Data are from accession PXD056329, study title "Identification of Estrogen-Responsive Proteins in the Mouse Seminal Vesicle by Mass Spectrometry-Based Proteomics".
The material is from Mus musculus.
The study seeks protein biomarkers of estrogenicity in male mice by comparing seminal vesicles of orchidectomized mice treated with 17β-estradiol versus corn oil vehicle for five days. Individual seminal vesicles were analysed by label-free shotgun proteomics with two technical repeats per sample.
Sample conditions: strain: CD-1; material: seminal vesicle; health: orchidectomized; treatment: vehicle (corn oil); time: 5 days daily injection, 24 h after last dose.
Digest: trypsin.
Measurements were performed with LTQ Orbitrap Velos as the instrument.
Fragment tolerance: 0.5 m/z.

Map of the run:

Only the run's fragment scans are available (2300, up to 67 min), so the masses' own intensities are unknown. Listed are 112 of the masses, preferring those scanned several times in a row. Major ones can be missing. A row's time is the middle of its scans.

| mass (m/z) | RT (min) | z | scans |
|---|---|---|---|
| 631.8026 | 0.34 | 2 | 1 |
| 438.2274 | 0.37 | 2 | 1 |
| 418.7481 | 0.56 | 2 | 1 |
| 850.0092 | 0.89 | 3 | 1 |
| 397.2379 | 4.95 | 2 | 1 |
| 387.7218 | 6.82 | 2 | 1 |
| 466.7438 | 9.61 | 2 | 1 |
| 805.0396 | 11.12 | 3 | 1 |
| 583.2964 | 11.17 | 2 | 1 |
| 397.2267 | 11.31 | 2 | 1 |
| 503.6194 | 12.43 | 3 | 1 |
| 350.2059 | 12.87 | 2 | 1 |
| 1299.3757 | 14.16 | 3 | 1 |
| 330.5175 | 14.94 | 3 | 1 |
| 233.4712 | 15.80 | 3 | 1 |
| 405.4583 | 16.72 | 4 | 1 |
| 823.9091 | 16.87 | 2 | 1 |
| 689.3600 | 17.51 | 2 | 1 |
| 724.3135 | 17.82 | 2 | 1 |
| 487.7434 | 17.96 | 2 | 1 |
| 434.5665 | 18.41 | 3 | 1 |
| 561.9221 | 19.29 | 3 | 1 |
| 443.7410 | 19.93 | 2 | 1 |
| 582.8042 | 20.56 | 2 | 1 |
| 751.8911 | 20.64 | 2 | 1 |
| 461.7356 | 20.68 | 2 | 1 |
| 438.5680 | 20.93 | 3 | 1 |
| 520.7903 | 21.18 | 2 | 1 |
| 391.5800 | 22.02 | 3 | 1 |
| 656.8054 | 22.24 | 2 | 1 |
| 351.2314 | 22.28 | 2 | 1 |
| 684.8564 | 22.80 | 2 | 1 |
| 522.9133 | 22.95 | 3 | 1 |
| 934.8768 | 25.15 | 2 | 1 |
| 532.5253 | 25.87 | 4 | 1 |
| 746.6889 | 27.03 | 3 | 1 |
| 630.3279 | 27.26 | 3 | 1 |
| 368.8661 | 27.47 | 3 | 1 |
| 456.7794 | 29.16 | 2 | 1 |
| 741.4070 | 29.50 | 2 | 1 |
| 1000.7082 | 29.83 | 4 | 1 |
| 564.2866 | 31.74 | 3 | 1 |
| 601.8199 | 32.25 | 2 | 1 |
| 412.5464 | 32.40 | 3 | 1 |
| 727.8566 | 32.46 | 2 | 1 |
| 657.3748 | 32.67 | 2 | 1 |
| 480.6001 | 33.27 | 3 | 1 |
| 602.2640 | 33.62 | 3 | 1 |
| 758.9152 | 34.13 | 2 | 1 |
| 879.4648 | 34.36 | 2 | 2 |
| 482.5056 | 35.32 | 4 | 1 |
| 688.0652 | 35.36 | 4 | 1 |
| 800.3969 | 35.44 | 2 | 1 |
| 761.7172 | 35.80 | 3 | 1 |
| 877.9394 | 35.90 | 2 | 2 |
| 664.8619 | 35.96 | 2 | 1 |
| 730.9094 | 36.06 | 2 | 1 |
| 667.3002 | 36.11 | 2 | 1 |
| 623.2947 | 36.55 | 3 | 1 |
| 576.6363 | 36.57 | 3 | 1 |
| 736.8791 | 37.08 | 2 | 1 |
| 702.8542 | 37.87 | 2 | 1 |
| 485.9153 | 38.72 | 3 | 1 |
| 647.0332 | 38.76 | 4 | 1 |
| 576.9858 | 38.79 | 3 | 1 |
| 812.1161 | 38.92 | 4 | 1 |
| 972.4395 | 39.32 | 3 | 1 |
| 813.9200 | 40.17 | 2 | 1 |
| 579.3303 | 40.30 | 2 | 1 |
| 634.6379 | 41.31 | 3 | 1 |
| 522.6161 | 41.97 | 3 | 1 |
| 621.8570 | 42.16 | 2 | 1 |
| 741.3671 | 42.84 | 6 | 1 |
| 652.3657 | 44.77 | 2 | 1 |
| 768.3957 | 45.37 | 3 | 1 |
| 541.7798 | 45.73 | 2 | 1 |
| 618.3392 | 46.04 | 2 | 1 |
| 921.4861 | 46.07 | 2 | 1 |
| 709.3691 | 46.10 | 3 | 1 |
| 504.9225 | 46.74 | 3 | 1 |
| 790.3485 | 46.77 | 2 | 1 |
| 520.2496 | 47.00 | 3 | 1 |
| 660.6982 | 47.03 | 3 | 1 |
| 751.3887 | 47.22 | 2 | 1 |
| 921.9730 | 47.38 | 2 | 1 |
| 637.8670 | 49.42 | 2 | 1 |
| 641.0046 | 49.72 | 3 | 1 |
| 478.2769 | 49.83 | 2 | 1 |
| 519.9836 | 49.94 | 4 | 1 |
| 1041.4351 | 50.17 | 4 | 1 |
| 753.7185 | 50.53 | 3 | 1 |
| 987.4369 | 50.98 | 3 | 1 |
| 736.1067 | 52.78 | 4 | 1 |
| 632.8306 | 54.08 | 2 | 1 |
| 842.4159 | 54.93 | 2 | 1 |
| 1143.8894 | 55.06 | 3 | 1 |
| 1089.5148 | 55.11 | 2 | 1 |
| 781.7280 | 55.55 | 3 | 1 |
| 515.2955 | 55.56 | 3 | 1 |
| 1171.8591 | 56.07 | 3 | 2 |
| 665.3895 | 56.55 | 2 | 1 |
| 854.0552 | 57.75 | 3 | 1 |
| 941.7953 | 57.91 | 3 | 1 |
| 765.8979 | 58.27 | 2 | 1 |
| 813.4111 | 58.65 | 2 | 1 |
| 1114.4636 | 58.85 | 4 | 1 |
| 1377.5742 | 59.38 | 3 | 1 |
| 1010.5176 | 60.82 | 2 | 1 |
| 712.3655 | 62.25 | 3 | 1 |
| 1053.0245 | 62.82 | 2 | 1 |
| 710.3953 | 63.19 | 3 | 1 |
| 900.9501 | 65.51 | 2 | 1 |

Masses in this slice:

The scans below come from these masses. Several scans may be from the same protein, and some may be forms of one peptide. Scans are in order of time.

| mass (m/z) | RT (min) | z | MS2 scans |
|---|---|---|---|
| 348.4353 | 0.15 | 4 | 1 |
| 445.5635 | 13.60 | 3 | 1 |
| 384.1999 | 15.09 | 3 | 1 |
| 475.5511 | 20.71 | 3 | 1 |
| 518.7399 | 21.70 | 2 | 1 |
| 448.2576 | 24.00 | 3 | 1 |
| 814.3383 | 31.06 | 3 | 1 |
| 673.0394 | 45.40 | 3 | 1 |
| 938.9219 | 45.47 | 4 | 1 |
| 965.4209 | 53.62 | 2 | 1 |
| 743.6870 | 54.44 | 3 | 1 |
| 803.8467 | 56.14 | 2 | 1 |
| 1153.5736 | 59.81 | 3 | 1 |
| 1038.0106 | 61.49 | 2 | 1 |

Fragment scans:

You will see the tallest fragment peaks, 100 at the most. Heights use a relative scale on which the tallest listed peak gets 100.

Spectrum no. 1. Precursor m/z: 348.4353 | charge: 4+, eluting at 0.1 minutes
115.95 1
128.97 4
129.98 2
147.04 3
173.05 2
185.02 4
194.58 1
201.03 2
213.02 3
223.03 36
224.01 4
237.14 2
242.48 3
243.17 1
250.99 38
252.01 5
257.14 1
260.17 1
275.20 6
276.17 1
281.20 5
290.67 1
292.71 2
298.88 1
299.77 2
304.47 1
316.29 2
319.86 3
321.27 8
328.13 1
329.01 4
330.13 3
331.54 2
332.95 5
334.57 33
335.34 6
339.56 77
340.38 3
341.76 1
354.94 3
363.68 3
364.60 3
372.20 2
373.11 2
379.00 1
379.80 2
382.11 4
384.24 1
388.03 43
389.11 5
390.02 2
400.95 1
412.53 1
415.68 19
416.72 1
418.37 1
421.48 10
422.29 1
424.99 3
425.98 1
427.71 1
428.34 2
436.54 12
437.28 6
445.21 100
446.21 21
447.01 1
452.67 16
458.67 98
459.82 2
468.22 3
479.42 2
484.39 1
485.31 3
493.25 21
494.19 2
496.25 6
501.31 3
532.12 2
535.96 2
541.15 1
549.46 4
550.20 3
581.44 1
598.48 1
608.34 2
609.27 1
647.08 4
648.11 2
Sequences that fit: {"QTC[Carbamidomethyl]C[Carbamidomethyl]DKPLLKK": 0.99}
Ion assignments: y1 (147.04), y2 (275.20), y8 3+ (334.57), y9 3+ or y3 (388.03), b10 3+ or y10-H2O 3+ (415.68), y7 2+ (421.48), b7-H2O 2+ (436.54), b8-H2O 2+ (493.25), b4 (550.20)

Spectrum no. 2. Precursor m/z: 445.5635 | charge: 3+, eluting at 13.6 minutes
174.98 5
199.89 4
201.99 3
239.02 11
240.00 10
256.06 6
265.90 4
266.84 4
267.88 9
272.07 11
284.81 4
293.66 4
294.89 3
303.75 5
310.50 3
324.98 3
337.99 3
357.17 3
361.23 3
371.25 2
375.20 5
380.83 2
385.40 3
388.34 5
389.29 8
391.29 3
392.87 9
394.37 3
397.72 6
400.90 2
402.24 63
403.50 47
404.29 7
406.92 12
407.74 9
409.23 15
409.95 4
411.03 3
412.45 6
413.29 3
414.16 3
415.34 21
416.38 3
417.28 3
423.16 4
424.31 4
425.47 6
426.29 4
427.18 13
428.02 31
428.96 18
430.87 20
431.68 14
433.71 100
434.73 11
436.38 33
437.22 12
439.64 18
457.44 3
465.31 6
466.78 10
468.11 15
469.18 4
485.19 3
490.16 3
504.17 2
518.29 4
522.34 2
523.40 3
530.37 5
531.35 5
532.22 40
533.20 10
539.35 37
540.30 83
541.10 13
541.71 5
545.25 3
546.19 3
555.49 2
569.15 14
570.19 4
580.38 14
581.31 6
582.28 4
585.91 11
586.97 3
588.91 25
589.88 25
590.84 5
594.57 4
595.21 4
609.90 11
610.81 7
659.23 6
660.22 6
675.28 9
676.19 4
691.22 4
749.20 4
Sequences that fit: {"VRFEGC[Carbamidomethyl]TGRPR": 0.99}
Ion assignments: y1 (174.98), b2-NH3 (239.02), b2 (256.06), y2 (272.07), y7 2+ (402.24), y3 (428.02), p-H2O 3+ (439.64), y8 2+ (466.78), y4-NH3 (468.11), y4-NH3 13C (469.18), y4 (485.19), b4 or b9 2+ (532.22), y9 2+ (540.30), b6 (749.20)

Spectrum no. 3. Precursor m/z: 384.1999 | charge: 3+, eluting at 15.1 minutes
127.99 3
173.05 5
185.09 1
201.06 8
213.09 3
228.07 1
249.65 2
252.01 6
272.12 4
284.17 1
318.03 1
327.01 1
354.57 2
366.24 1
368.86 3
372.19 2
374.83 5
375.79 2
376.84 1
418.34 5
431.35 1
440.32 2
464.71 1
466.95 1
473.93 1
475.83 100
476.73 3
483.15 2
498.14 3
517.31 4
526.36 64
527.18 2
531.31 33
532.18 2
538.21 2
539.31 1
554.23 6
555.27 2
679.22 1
Sequences that fit: {"VTDSLHPEPR": 0.99}
Ion assignments: a2 (173.05), b2 (201.06), y2 (272.12), y6 2+ (374.83), y7 2+ (418.34), y8 2+ (475.83), y9-H2O 2+ (517.31), y9 2+ (526.36)

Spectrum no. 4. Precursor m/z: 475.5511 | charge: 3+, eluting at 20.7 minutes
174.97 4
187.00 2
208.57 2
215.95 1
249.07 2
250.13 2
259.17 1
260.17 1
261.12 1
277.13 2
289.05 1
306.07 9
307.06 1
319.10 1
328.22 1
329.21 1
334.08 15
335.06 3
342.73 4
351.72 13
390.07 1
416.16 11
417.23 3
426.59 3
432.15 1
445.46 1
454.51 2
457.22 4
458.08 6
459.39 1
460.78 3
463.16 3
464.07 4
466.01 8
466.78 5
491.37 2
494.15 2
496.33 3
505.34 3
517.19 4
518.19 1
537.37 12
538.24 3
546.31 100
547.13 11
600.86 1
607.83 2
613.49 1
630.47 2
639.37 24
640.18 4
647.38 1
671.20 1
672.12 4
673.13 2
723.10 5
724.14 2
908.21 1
Sequences that fit: {"FWC[Carbamidomethyl]NDGKTPGSR": 0.99}
Ion assignments: y1 (174.97), a2 (306.07), b2 (334.08), y7-H2O 2+ (342.73), y7 2+ (351.72), y4 (416.16), y4 13C (417.23), y9-H2O 2+ (457.22), b8-H2O 2+ (496.33), b8 2+ (505.34), y5 (517.19), y5 13C (518.19), y10-H2O 2+ (537.37), y10 2+ (546.31), y11 2+ (639.37), b5 (723.10), b5 13C (724.14)

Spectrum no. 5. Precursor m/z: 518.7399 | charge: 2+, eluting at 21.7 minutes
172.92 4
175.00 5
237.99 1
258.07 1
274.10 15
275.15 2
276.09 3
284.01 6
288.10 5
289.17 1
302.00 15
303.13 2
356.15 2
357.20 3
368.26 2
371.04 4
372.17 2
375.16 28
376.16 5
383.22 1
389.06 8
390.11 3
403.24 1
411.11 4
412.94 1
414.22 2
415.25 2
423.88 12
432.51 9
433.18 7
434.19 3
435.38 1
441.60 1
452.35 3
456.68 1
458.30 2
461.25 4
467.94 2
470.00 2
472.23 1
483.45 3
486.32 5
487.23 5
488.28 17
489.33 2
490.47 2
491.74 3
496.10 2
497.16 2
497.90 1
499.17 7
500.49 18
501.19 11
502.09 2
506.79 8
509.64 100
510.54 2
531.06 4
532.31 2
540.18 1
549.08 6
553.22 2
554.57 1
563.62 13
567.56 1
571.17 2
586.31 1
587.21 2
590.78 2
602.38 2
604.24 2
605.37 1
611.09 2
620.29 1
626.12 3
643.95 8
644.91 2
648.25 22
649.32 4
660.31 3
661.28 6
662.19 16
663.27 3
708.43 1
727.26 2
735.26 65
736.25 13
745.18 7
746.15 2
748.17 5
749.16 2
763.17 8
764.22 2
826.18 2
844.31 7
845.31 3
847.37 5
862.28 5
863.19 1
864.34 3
Sequences that fit: {"DGESC[Carbamidomethyl]LTVR": 0.99}
Ion assignments: b2 (172.92), y1 (175.00), y2 (274.10), b3-H2O (284.01), b3 (302.00), y3-H2O (357.20), b4-H2O (371.04), y3 (375.16), y3 13C (376.16), b4 (389.06), b4 13C (390.11), y7 2+ (432.51), y4 (488.28), y4 13C (489.33), p-H2O 2+ (509.64), b5-H2O (531.06), b5 (549.08), y5 (648.25), y5 13C (649.32), b6 (662.19), b6 13C (663.27), y6 (735.26), y6 13C (736.25), b7-H2O (745.18), b7-H2O 13C (746.15), b7 (763.17), b7 13C (764.22), b8-H2O (844.31), b8-H2O 13C (845.31), y7-NH3 (847.37), b8 (862.28), b8 13C (863.19), y7 (864.34)

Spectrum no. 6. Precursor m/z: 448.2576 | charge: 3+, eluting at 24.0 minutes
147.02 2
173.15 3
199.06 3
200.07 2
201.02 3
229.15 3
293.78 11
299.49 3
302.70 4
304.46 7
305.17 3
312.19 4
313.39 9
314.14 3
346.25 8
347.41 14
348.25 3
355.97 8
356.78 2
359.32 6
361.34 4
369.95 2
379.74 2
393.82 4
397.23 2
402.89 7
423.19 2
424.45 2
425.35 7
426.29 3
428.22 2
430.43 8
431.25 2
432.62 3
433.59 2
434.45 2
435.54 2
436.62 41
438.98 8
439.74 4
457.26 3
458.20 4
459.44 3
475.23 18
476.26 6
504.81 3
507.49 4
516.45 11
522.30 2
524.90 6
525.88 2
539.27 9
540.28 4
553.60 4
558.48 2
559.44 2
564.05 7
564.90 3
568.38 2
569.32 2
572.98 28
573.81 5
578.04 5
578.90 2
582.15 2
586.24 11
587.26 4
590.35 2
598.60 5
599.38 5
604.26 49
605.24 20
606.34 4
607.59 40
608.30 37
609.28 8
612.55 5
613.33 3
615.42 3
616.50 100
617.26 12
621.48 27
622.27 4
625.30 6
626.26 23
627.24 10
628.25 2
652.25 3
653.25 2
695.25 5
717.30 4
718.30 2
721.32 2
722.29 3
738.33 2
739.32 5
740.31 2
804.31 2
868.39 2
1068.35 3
Sequences that fit: {"EQALAILQETVK": 0.99}
Ion assignments: y1 (147.02), b6 2+ (313.39), y3 (347.41), y5-H2O (586.24), y5 (604.26), y5 13C (605.24), y11 2+ (607.59), b6-H2O (608.30), b6-H2O 13C (609.28), b6 (626.26), b6 13C (627.24), y6 (717.30), y6 13C (718.30), b7 (739.32), b7 13C (740.31)

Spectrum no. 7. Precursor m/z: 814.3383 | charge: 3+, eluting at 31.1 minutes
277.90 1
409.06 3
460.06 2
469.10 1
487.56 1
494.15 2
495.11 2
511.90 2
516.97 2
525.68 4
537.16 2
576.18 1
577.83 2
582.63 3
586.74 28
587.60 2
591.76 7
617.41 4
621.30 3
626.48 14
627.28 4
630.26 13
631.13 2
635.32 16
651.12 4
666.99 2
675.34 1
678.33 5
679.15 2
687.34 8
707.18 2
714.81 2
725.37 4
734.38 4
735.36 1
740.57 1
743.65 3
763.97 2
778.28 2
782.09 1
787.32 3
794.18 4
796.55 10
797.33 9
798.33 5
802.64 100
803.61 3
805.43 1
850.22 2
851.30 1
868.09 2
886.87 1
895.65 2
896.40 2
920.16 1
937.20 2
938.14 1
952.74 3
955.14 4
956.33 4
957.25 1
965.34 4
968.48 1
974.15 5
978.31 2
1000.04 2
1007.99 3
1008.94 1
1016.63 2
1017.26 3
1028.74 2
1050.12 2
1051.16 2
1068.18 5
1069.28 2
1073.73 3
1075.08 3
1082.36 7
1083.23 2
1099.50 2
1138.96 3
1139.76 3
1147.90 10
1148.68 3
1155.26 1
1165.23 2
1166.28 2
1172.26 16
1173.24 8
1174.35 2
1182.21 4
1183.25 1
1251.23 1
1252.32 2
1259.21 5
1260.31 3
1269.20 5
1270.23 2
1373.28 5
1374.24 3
Sequences that fit: {"QHMDPDGSSINSPTYC[Carbamidomethyl]NQMMK": 0.99}
Ion assignments: y3 (409.06), y9 2+ (586.74), b12-NH3 2+ or b12-H2O 2+ (626.48), y10 2+ (630.26), b12 2+ (635.32), y5 (651.12), y12 2+ (743.65), y13 2+ (787.32), b16 2+ (895.65), b17 2+ (952.74), b9 (955.14), y17 2+ (965.34), y7 (974.15), b18 2+ (1016.63), b10-NH3 (1051.16), b10 (1068.18), b10 13C (1069.28), b19 2+ (1082.36), b20 2+ or y20-H2O 2+ (1147.90), b11-NH3 (1165.23), b11-NH3 13C (1166.28), y9 (1172.26), y9 13C (1173.24), b11 (1182.21), b11 13C (1183.25), y10 (1259.21), y10 13C (1260.31), b12 (1269.20), b12 13C (1270.23), y11 (1373.28), y11 13C (1374.24)

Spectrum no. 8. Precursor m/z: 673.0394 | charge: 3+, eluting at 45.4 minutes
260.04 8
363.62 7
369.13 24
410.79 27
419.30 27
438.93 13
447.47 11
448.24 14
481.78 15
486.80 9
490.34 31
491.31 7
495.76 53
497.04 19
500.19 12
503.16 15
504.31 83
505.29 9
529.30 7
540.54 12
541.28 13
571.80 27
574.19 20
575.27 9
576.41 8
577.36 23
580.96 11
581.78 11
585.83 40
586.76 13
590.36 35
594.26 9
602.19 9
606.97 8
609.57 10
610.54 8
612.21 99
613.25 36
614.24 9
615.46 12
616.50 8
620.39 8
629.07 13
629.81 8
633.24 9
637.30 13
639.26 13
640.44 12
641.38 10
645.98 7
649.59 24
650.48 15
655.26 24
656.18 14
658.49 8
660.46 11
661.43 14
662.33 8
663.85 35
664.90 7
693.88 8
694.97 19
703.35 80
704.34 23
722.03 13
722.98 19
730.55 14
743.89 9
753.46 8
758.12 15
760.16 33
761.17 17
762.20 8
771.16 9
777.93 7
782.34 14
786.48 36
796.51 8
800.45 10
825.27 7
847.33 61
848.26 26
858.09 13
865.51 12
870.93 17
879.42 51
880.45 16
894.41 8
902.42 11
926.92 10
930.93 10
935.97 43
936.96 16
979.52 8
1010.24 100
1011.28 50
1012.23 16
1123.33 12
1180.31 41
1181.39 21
Sequences that fit: {"RIVKDPQGIYSWAGWIK": 0.99}
Ion assignments: y2 (260.04), b3 (369.13), b7 2+ (419.30), y4 (503.16), b9 2+ (504.31), y5 (574.19), y5 13C (575.27), b10 2+ (585.83), y10 2+ (590.36), b5-H2O (594.26), b5 (612.21), b5 13C (613.25), b11-H2O 2+ (620.39), y12 2+ (703.35), y6 (760.16), y6 13C (761.17), b14 2+ (786.48), y14 2+ (825.27), y7 (847.33), y7 13C (848.26), b15 2+ (879.42), b8 (894.41), y16 2+ (930.93), b16 2+ (935.97), y8 (1010.24), y8 13C (1011.28), y9 (1123.33), y10 (1180.31), y10 13C (1181.39)

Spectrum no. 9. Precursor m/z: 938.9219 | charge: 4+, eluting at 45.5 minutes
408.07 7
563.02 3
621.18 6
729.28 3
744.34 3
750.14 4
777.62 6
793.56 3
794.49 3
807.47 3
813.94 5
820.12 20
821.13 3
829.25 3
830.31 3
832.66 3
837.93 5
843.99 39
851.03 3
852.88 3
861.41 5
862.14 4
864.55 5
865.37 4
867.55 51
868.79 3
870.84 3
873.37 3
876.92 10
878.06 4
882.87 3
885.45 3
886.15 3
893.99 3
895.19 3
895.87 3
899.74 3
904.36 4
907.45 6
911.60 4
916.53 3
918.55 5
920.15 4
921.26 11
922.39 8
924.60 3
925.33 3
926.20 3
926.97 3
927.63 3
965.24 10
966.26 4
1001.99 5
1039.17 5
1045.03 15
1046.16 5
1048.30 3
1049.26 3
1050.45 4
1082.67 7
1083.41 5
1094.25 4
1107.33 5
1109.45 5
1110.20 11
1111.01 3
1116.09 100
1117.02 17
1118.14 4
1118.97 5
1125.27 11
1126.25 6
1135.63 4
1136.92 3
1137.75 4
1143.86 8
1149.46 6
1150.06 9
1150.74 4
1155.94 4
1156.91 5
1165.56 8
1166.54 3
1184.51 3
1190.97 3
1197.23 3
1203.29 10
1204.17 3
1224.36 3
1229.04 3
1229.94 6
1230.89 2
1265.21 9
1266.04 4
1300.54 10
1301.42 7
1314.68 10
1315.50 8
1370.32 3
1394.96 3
Sequences that fit: {"DM[Oxidation]TN[Deamidated]GSC[Carbamidomethyl]KPVNTFVHEPLADVQAVC[Carbamidomethyl]SQENVTC[Carbamidomethyl]K": 0.45, "DMTN[Deamidated]GSC[Carbamidomethyl]KP[Oxidation]VNTFVHEPLADVQAVC[Carbamidomethyl]SQENVTC[Carbamidomethyl]K": 0.15, "DMTN[Deamidated]GSC[Carbamidomethyl]KPVNTFVHEP[Oxidation]LADVQAVC[Carbamidomethyl]SQENVTC[Carbamidomethyl]K": 0.15}
Ion assignments (top candidate): y3 (408.07), y5 (621.18), y6 (750.14), b22 3+ (820.12), b23 3+ (843.99), b24 3+ or y23-H2O 3+ (876.92), y8 (965.24), b28 3+ (1045.03), b20 2+ (1116.09), y9 (1125.27), y9 13C (1126.25), b11-H2O (1203.29), b11-H2O 13C (1204.17), y10 (1224.36), b23 2+ (1265.21), b24 2+ or y23-H2O 2+ (1314.68)

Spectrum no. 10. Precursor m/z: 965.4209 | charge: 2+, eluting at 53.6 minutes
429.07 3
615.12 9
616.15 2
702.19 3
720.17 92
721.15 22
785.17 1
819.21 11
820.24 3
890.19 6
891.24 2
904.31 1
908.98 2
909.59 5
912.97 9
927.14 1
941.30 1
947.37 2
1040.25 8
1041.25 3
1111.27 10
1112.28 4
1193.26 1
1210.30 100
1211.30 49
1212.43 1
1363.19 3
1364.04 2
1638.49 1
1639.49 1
Sequences that fit: {"KFDFC[Carbamidomethyl]NDIAVPSDEWS": 0.90}
Ion assignments: y6-H2O (702.19), y6 (720.17), y6 13C (721.15), y7 (819.21), y7 13C (820.24), y8 (890.19), y8 13C (891.24), b15 2+ (912.97), b8 (1040.25), b8 13C (1041.25), b9 (1111.27), b9 13C (1112.28), b10 (1210.30), b10 13C (1211.30), b14 (1638.49), b14 13C (1639.49)

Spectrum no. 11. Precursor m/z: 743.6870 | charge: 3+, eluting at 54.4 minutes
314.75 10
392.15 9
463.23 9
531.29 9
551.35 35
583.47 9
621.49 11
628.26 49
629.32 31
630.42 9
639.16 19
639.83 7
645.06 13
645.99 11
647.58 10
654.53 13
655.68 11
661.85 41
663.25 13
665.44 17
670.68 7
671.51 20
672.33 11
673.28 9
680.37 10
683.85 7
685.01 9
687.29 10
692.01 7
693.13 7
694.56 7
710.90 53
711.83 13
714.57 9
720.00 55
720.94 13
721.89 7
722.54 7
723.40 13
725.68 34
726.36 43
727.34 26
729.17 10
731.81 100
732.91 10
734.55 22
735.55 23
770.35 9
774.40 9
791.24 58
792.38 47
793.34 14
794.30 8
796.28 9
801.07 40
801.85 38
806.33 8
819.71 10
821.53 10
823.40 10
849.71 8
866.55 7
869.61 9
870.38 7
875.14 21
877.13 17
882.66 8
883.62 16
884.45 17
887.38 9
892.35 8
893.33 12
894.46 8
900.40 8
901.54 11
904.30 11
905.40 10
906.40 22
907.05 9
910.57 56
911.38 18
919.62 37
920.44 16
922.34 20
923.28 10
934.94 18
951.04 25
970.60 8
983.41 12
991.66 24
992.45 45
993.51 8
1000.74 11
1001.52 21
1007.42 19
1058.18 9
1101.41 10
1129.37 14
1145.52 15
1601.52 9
Sequences that fit: unassigned

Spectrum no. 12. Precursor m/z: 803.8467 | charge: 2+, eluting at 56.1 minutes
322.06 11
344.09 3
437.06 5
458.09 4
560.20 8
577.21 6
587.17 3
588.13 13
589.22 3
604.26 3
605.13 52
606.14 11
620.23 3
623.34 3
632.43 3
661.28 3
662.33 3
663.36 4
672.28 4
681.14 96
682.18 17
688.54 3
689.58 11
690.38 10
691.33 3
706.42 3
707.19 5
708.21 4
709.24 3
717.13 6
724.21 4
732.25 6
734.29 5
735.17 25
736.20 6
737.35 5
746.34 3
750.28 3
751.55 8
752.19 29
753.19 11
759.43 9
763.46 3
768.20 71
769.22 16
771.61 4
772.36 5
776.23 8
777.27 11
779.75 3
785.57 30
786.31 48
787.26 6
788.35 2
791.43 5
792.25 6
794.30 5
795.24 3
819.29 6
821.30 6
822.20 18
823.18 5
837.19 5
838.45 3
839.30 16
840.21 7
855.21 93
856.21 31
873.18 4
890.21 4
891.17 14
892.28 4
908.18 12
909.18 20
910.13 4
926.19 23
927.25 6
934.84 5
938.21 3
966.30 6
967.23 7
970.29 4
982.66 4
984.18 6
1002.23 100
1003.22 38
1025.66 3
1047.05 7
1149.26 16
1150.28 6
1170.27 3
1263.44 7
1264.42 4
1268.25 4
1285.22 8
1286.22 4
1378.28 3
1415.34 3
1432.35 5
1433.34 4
Sequences that fit: {"DLDNFFSSPM[Oxidation]DFR": 0.99}
Ion assignments: y2 (322.06), b3 (344.09), y3 (437.06), b4 (458.09), a5 (577.21), b5-H2O (587.17), b5-NH3 (588.13), b5-NH3 13C (589.22), b5 (605.13), b5 13C (606.14), y5 (681.14), y5 13C (682.18), y11 2+ (689.58), a6 (724.21), b6-NH3 (735.17), b6-NH3 13C (736.20), y6-H2O (750.28), b6 (752.19), b6 13C (753.19), y6 (768.20), y6 13C (769.22), b7-H2O (821.30), b7-NH3 (822.20), b7-NH3 13C (823.18), y7-H2O (837.19), b7 (839.30), b7 13C (840.21), y7 (855.21), y7 13C (856.21), b8-H2O (908.18), b8-NH3 (909.18), b8-NH3 13C (910.13), b8 (926.19), b8 13C (927.25), y8 (1002.23), y8 13C (1003.22), y9 (1149.26), y9 13C (1150.28), b10 (1170.27), y10 (1263.44), y10 13C (1264.42), b11-NH3 (1268.25), b12-NH3 (1415.34), b12 (1432.35), b12 13C (1433.34)

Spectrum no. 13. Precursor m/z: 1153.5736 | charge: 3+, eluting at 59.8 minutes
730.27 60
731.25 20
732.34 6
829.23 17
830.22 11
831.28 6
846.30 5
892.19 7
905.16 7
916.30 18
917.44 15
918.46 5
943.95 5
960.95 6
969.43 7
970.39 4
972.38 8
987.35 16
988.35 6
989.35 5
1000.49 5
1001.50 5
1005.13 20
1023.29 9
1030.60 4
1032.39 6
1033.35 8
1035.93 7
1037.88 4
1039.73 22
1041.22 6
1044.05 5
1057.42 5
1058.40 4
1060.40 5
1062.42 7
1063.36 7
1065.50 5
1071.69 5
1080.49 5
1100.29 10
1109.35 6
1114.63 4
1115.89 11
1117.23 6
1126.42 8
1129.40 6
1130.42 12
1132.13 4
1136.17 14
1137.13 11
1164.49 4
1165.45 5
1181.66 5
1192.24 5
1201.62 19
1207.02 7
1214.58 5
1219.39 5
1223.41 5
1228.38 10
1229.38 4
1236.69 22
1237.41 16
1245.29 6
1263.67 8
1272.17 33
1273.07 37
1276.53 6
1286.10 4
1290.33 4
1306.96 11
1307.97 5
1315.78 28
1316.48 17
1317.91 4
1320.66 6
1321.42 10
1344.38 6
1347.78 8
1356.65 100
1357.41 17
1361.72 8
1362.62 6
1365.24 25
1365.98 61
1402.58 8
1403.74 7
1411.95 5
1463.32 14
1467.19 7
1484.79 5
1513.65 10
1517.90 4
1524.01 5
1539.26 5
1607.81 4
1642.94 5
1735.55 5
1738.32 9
Sequences that fit: {"DMGLQELAEQLQTTKEESGAVAAAASVPAQSTAR": 0.90}
Ion assignments: y7 (730.27), y7 13C (731.25), y8 (829.23), y8 13C (830.22), y9 (916.30), y29 3+ (972.38), y10 or b9 (987.35), y21 2+ (1001.50), b20 2+ (1080.49), y23 2+ (1115.89), y12 (1129.40), b21 2+ (1130.42), b11 (1228.38), b11 13C (1229.38), y25 2+ or b24 2+ (1236.69), b25 2+ (1272.17), b26 2+ (1315.78), b12 (1356.65), b27 2+ (1365.24)

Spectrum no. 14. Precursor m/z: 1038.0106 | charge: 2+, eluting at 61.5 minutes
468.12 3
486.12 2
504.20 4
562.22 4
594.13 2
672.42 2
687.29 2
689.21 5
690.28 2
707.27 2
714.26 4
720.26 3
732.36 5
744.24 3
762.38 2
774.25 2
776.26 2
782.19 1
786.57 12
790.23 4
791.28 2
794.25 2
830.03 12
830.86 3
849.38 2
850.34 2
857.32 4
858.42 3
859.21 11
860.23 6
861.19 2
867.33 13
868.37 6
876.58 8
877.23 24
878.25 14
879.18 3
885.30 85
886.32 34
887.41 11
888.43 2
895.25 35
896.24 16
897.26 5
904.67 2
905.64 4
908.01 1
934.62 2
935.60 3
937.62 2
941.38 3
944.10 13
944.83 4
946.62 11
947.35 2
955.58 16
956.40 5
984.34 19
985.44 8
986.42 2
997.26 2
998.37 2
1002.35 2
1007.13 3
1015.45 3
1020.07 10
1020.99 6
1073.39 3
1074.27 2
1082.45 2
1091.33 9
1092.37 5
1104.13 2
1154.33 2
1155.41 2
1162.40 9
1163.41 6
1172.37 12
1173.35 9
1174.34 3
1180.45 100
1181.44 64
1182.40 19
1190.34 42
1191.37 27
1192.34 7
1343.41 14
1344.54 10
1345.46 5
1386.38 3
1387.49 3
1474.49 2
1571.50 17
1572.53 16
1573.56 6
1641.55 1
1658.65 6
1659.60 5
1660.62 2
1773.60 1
Sequences that fit: {"TSLDSPMYPVVPVHLDGTF": 0.99}
Ion assignments: b5-H2O (486.12), b5 (504.20), y12 2+ (672.42), y6 (689.21), y6 13C (690.28), b7-H2O (714.26), y14 2+ (786.57), y15 2+ (830.03), b8-H2O (877.23), b8-H2O 13C (878.25), y8 (885.30), y8 13C (886.32), b8 (895.25), b8 13C (896.24), y17 2+ (944.10), b18 2+ (955.58), y9 (984.34), y9 13C (985.44), b10-H2O (1073.39), b10-H2O 13C (1074.27), b10 (1091.33), b10 13C (1092.37), a11 or y11-H2O (1162.40), b11-H2O (1172.37), b11-H2O 13C (1173.35), y11 (1180.45), y11 13C (1181.44), b11 (1190.34), b11 13C (1191.37), y12 (1343.41), y12 13C (1344.54), y14 (1571.50), y14 13C (1572.53), y15 (1658.65), y15 13C (1659.60)

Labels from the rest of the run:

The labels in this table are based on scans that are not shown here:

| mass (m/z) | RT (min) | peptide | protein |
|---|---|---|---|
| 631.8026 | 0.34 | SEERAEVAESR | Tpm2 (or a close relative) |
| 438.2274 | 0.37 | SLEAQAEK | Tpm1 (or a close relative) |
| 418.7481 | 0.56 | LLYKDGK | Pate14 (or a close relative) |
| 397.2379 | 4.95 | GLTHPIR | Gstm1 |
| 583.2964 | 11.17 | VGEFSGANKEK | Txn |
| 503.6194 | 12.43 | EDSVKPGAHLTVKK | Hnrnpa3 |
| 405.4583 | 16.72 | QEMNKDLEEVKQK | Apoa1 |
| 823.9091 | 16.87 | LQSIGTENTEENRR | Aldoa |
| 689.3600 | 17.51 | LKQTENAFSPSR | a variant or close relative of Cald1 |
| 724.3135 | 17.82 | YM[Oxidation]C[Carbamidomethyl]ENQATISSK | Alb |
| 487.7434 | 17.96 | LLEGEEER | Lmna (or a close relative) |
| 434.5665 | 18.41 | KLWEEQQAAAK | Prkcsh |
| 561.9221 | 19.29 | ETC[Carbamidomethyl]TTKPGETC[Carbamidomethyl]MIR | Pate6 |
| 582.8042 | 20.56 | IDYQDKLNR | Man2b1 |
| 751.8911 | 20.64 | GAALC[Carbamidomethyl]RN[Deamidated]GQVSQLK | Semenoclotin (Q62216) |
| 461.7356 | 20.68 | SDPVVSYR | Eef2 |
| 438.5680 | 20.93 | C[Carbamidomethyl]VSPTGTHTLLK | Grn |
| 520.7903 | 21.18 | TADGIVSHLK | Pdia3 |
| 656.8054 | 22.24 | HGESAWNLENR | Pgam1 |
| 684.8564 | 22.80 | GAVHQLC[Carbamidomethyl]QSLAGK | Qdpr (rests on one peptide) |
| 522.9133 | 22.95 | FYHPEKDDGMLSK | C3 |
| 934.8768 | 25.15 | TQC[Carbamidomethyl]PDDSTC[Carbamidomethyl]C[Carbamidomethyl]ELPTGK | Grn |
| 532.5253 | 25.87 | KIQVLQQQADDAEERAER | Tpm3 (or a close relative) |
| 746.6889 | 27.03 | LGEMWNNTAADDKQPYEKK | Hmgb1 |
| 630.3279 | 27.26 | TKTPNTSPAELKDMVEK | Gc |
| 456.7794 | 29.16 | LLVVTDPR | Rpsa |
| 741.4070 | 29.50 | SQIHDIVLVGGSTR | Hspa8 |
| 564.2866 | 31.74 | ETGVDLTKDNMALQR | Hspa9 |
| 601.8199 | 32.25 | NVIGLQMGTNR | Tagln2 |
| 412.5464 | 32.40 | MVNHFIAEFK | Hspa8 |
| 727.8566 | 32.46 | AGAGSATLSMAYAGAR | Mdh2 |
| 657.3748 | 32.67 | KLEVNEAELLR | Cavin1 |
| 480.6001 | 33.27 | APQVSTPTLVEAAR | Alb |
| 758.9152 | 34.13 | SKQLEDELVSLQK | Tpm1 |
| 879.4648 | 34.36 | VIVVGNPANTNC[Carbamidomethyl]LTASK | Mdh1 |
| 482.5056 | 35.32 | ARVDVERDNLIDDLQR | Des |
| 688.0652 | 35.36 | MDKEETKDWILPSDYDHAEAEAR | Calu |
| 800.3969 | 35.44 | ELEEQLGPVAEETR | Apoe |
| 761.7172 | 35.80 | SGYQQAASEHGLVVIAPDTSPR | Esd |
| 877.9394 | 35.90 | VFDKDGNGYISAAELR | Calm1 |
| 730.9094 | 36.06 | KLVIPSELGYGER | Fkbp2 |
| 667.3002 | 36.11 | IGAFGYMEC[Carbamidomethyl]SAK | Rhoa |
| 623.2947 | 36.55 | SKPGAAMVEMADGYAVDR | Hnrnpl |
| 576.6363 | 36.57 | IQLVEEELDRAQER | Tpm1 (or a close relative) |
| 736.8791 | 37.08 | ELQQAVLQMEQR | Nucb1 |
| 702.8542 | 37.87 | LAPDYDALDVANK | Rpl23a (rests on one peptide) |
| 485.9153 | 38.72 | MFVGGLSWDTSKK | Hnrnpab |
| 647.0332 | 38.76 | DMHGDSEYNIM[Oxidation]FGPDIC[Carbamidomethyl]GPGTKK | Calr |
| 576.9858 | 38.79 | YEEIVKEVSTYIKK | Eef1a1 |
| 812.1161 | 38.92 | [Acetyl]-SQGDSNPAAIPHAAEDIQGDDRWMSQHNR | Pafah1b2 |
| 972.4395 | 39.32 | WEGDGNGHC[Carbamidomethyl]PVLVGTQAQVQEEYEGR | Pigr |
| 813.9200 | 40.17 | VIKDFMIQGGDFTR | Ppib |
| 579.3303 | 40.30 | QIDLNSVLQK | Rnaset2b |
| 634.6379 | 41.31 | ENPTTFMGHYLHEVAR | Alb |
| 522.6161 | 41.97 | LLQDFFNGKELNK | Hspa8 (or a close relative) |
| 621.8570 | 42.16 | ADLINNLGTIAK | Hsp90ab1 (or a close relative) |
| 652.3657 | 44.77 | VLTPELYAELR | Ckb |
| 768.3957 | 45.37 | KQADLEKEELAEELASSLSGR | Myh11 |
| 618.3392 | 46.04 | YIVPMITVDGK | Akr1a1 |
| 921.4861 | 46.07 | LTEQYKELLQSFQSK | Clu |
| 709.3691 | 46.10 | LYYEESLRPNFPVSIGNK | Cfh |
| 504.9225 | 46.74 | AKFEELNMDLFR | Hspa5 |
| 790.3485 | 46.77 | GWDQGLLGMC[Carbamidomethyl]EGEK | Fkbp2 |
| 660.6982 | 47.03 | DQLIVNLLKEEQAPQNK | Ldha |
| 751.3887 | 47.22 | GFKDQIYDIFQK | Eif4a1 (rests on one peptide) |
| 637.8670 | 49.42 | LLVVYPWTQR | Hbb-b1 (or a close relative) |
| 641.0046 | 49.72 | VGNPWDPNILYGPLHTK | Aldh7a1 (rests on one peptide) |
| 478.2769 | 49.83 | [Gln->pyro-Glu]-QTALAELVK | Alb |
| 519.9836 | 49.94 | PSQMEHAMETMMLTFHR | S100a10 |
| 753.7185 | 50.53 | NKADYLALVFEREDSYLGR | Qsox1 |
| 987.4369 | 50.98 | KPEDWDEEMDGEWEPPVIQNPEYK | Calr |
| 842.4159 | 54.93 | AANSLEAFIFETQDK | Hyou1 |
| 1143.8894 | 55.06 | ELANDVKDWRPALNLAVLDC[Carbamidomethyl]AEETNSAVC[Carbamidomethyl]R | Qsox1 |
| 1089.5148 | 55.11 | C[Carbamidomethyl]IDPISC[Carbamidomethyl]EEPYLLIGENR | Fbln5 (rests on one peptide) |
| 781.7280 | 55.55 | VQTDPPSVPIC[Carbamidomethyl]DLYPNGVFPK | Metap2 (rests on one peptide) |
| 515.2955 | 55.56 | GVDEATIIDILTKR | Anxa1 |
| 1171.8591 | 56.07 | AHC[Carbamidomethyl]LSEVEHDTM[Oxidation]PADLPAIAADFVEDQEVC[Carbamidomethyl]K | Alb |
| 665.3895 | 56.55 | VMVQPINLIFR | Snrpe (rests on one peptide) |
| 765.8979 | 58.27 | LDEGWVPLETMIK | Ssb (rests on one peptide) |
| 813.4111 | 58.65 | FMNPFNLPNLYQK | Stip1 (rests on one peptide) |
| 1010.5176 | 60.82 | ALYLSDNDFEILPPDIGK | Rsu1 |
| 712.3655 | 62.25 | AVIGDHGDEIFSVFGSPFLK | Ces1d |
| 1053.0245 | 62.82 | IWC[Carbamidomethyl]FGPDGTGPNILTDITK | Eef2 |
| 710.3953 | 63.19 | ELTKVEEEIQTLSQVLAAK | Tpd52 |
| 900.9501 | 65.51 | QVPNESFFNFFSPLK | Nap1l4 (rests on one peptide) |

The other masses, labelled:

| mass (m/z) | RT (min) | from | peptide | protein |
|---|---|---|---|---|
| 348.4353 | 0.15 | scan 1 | QTC[Carbamidomethyl]C[Carbamidomethyl]DKPLLKK | Alb |
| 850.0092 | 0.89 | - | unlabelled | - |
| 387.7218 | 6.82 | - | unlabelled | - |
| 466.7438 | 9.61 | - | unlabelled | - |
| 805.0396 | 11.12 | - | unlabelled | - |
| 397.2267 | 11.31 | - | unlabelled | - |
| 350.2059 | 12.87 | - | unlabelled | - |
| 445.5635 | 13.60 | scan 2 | VRFEGC[Carbamidomethyl]TGRPR | Cdh1 |
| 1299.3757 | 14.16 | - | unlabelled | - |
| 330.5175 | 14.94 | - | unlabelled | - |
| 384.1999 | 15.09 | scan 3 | VTDSLHPEPR | Dkkl1 |
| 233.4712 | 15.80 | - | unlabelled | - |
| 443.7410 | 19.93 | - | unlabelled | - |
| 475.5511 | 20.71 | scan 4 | FWC[Carbamidomethyl]NDGKTPGSR | Lyz3 |
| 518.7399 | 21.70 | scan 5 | DGESC[Carbamidomethyl]LTVR | Pate7 |
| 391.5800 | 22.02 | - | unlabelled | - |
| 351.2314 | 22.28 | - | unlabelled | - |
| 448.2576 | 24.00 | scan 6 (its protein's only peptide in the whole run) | EQALAILQETVK | Spef1l (rests on one peptide) |
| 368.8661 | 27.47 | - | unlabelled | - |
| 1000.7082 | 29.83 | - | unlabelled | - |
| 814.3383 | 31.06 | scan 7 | QHMDPDGSSINSPTYC[Carbamidomethyl]NQMMK | Rnase1 |
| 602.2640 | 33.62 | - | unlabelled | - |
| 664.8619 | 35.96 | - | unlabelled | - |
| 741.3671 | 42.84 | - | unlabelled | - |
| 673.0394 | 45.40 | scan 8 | RIVKDPQGIYSWAGWIK | Lyz3 |
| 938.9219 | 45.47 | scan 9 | DM[Oxidation]TN[Deamidated]GSC[Carbamidomethyl]KPVNTFVHEPLADVQAVC[Carbamidomethyl]SQENVTC[Carbamidomethyl]K (only a guess) | Rnase1, if the peptide is right |
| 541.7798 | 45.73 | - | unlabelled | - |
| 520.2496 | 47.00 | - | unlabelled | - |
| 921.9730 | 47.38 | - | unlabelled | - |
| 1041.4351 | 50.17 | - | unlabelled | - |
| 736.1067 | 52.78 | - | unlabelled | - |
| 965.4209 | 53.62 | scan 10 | KFDFC[Carbamidomethyl]NDIAVPSDEWS | Pate7 |
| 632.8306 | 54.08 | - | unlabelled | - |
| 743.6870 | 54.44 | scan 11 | unlabelled | - |
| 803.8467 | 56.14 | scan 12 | DLDNFFSSPM[Oxidation]DFR | Dkkl1 |
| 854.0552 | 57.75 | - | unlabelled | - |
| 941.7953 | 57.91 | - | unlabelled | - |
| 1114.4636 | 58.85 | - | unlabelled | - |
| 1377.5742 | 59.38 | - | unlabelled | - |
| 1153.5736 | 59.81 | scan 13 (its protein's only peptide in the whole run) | DMGLQELAEQLQTTKEESGAVAAAASVPAQSTAR | Pycard (rests on one peptide) |
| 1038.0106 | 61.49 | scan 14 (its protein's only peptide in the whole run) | TSLDSPMYPVVPVHLDGTF | Ear3 (rests on one peptide) |

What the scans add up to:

- Scans 3 and 12: 2 peptides of Dickkopf-like protein 1 (Dkkl1, Q9QZL9). These scans cover residues 57-69 and 144-153 of its 230 residues.
- Scans 4 and 8: 2 peptides of 9530003J23Rik protein (Lyz3, Q8BM26). These scans cover residues 84-95 and 119-135 of its 151 residues.
- Scans 5 and 10: 2 peptides of Prostate and testis expressed 7 (Pate7, E9Q4V7). These scans cover residues 45-53 and 94-109 of its 109 residues.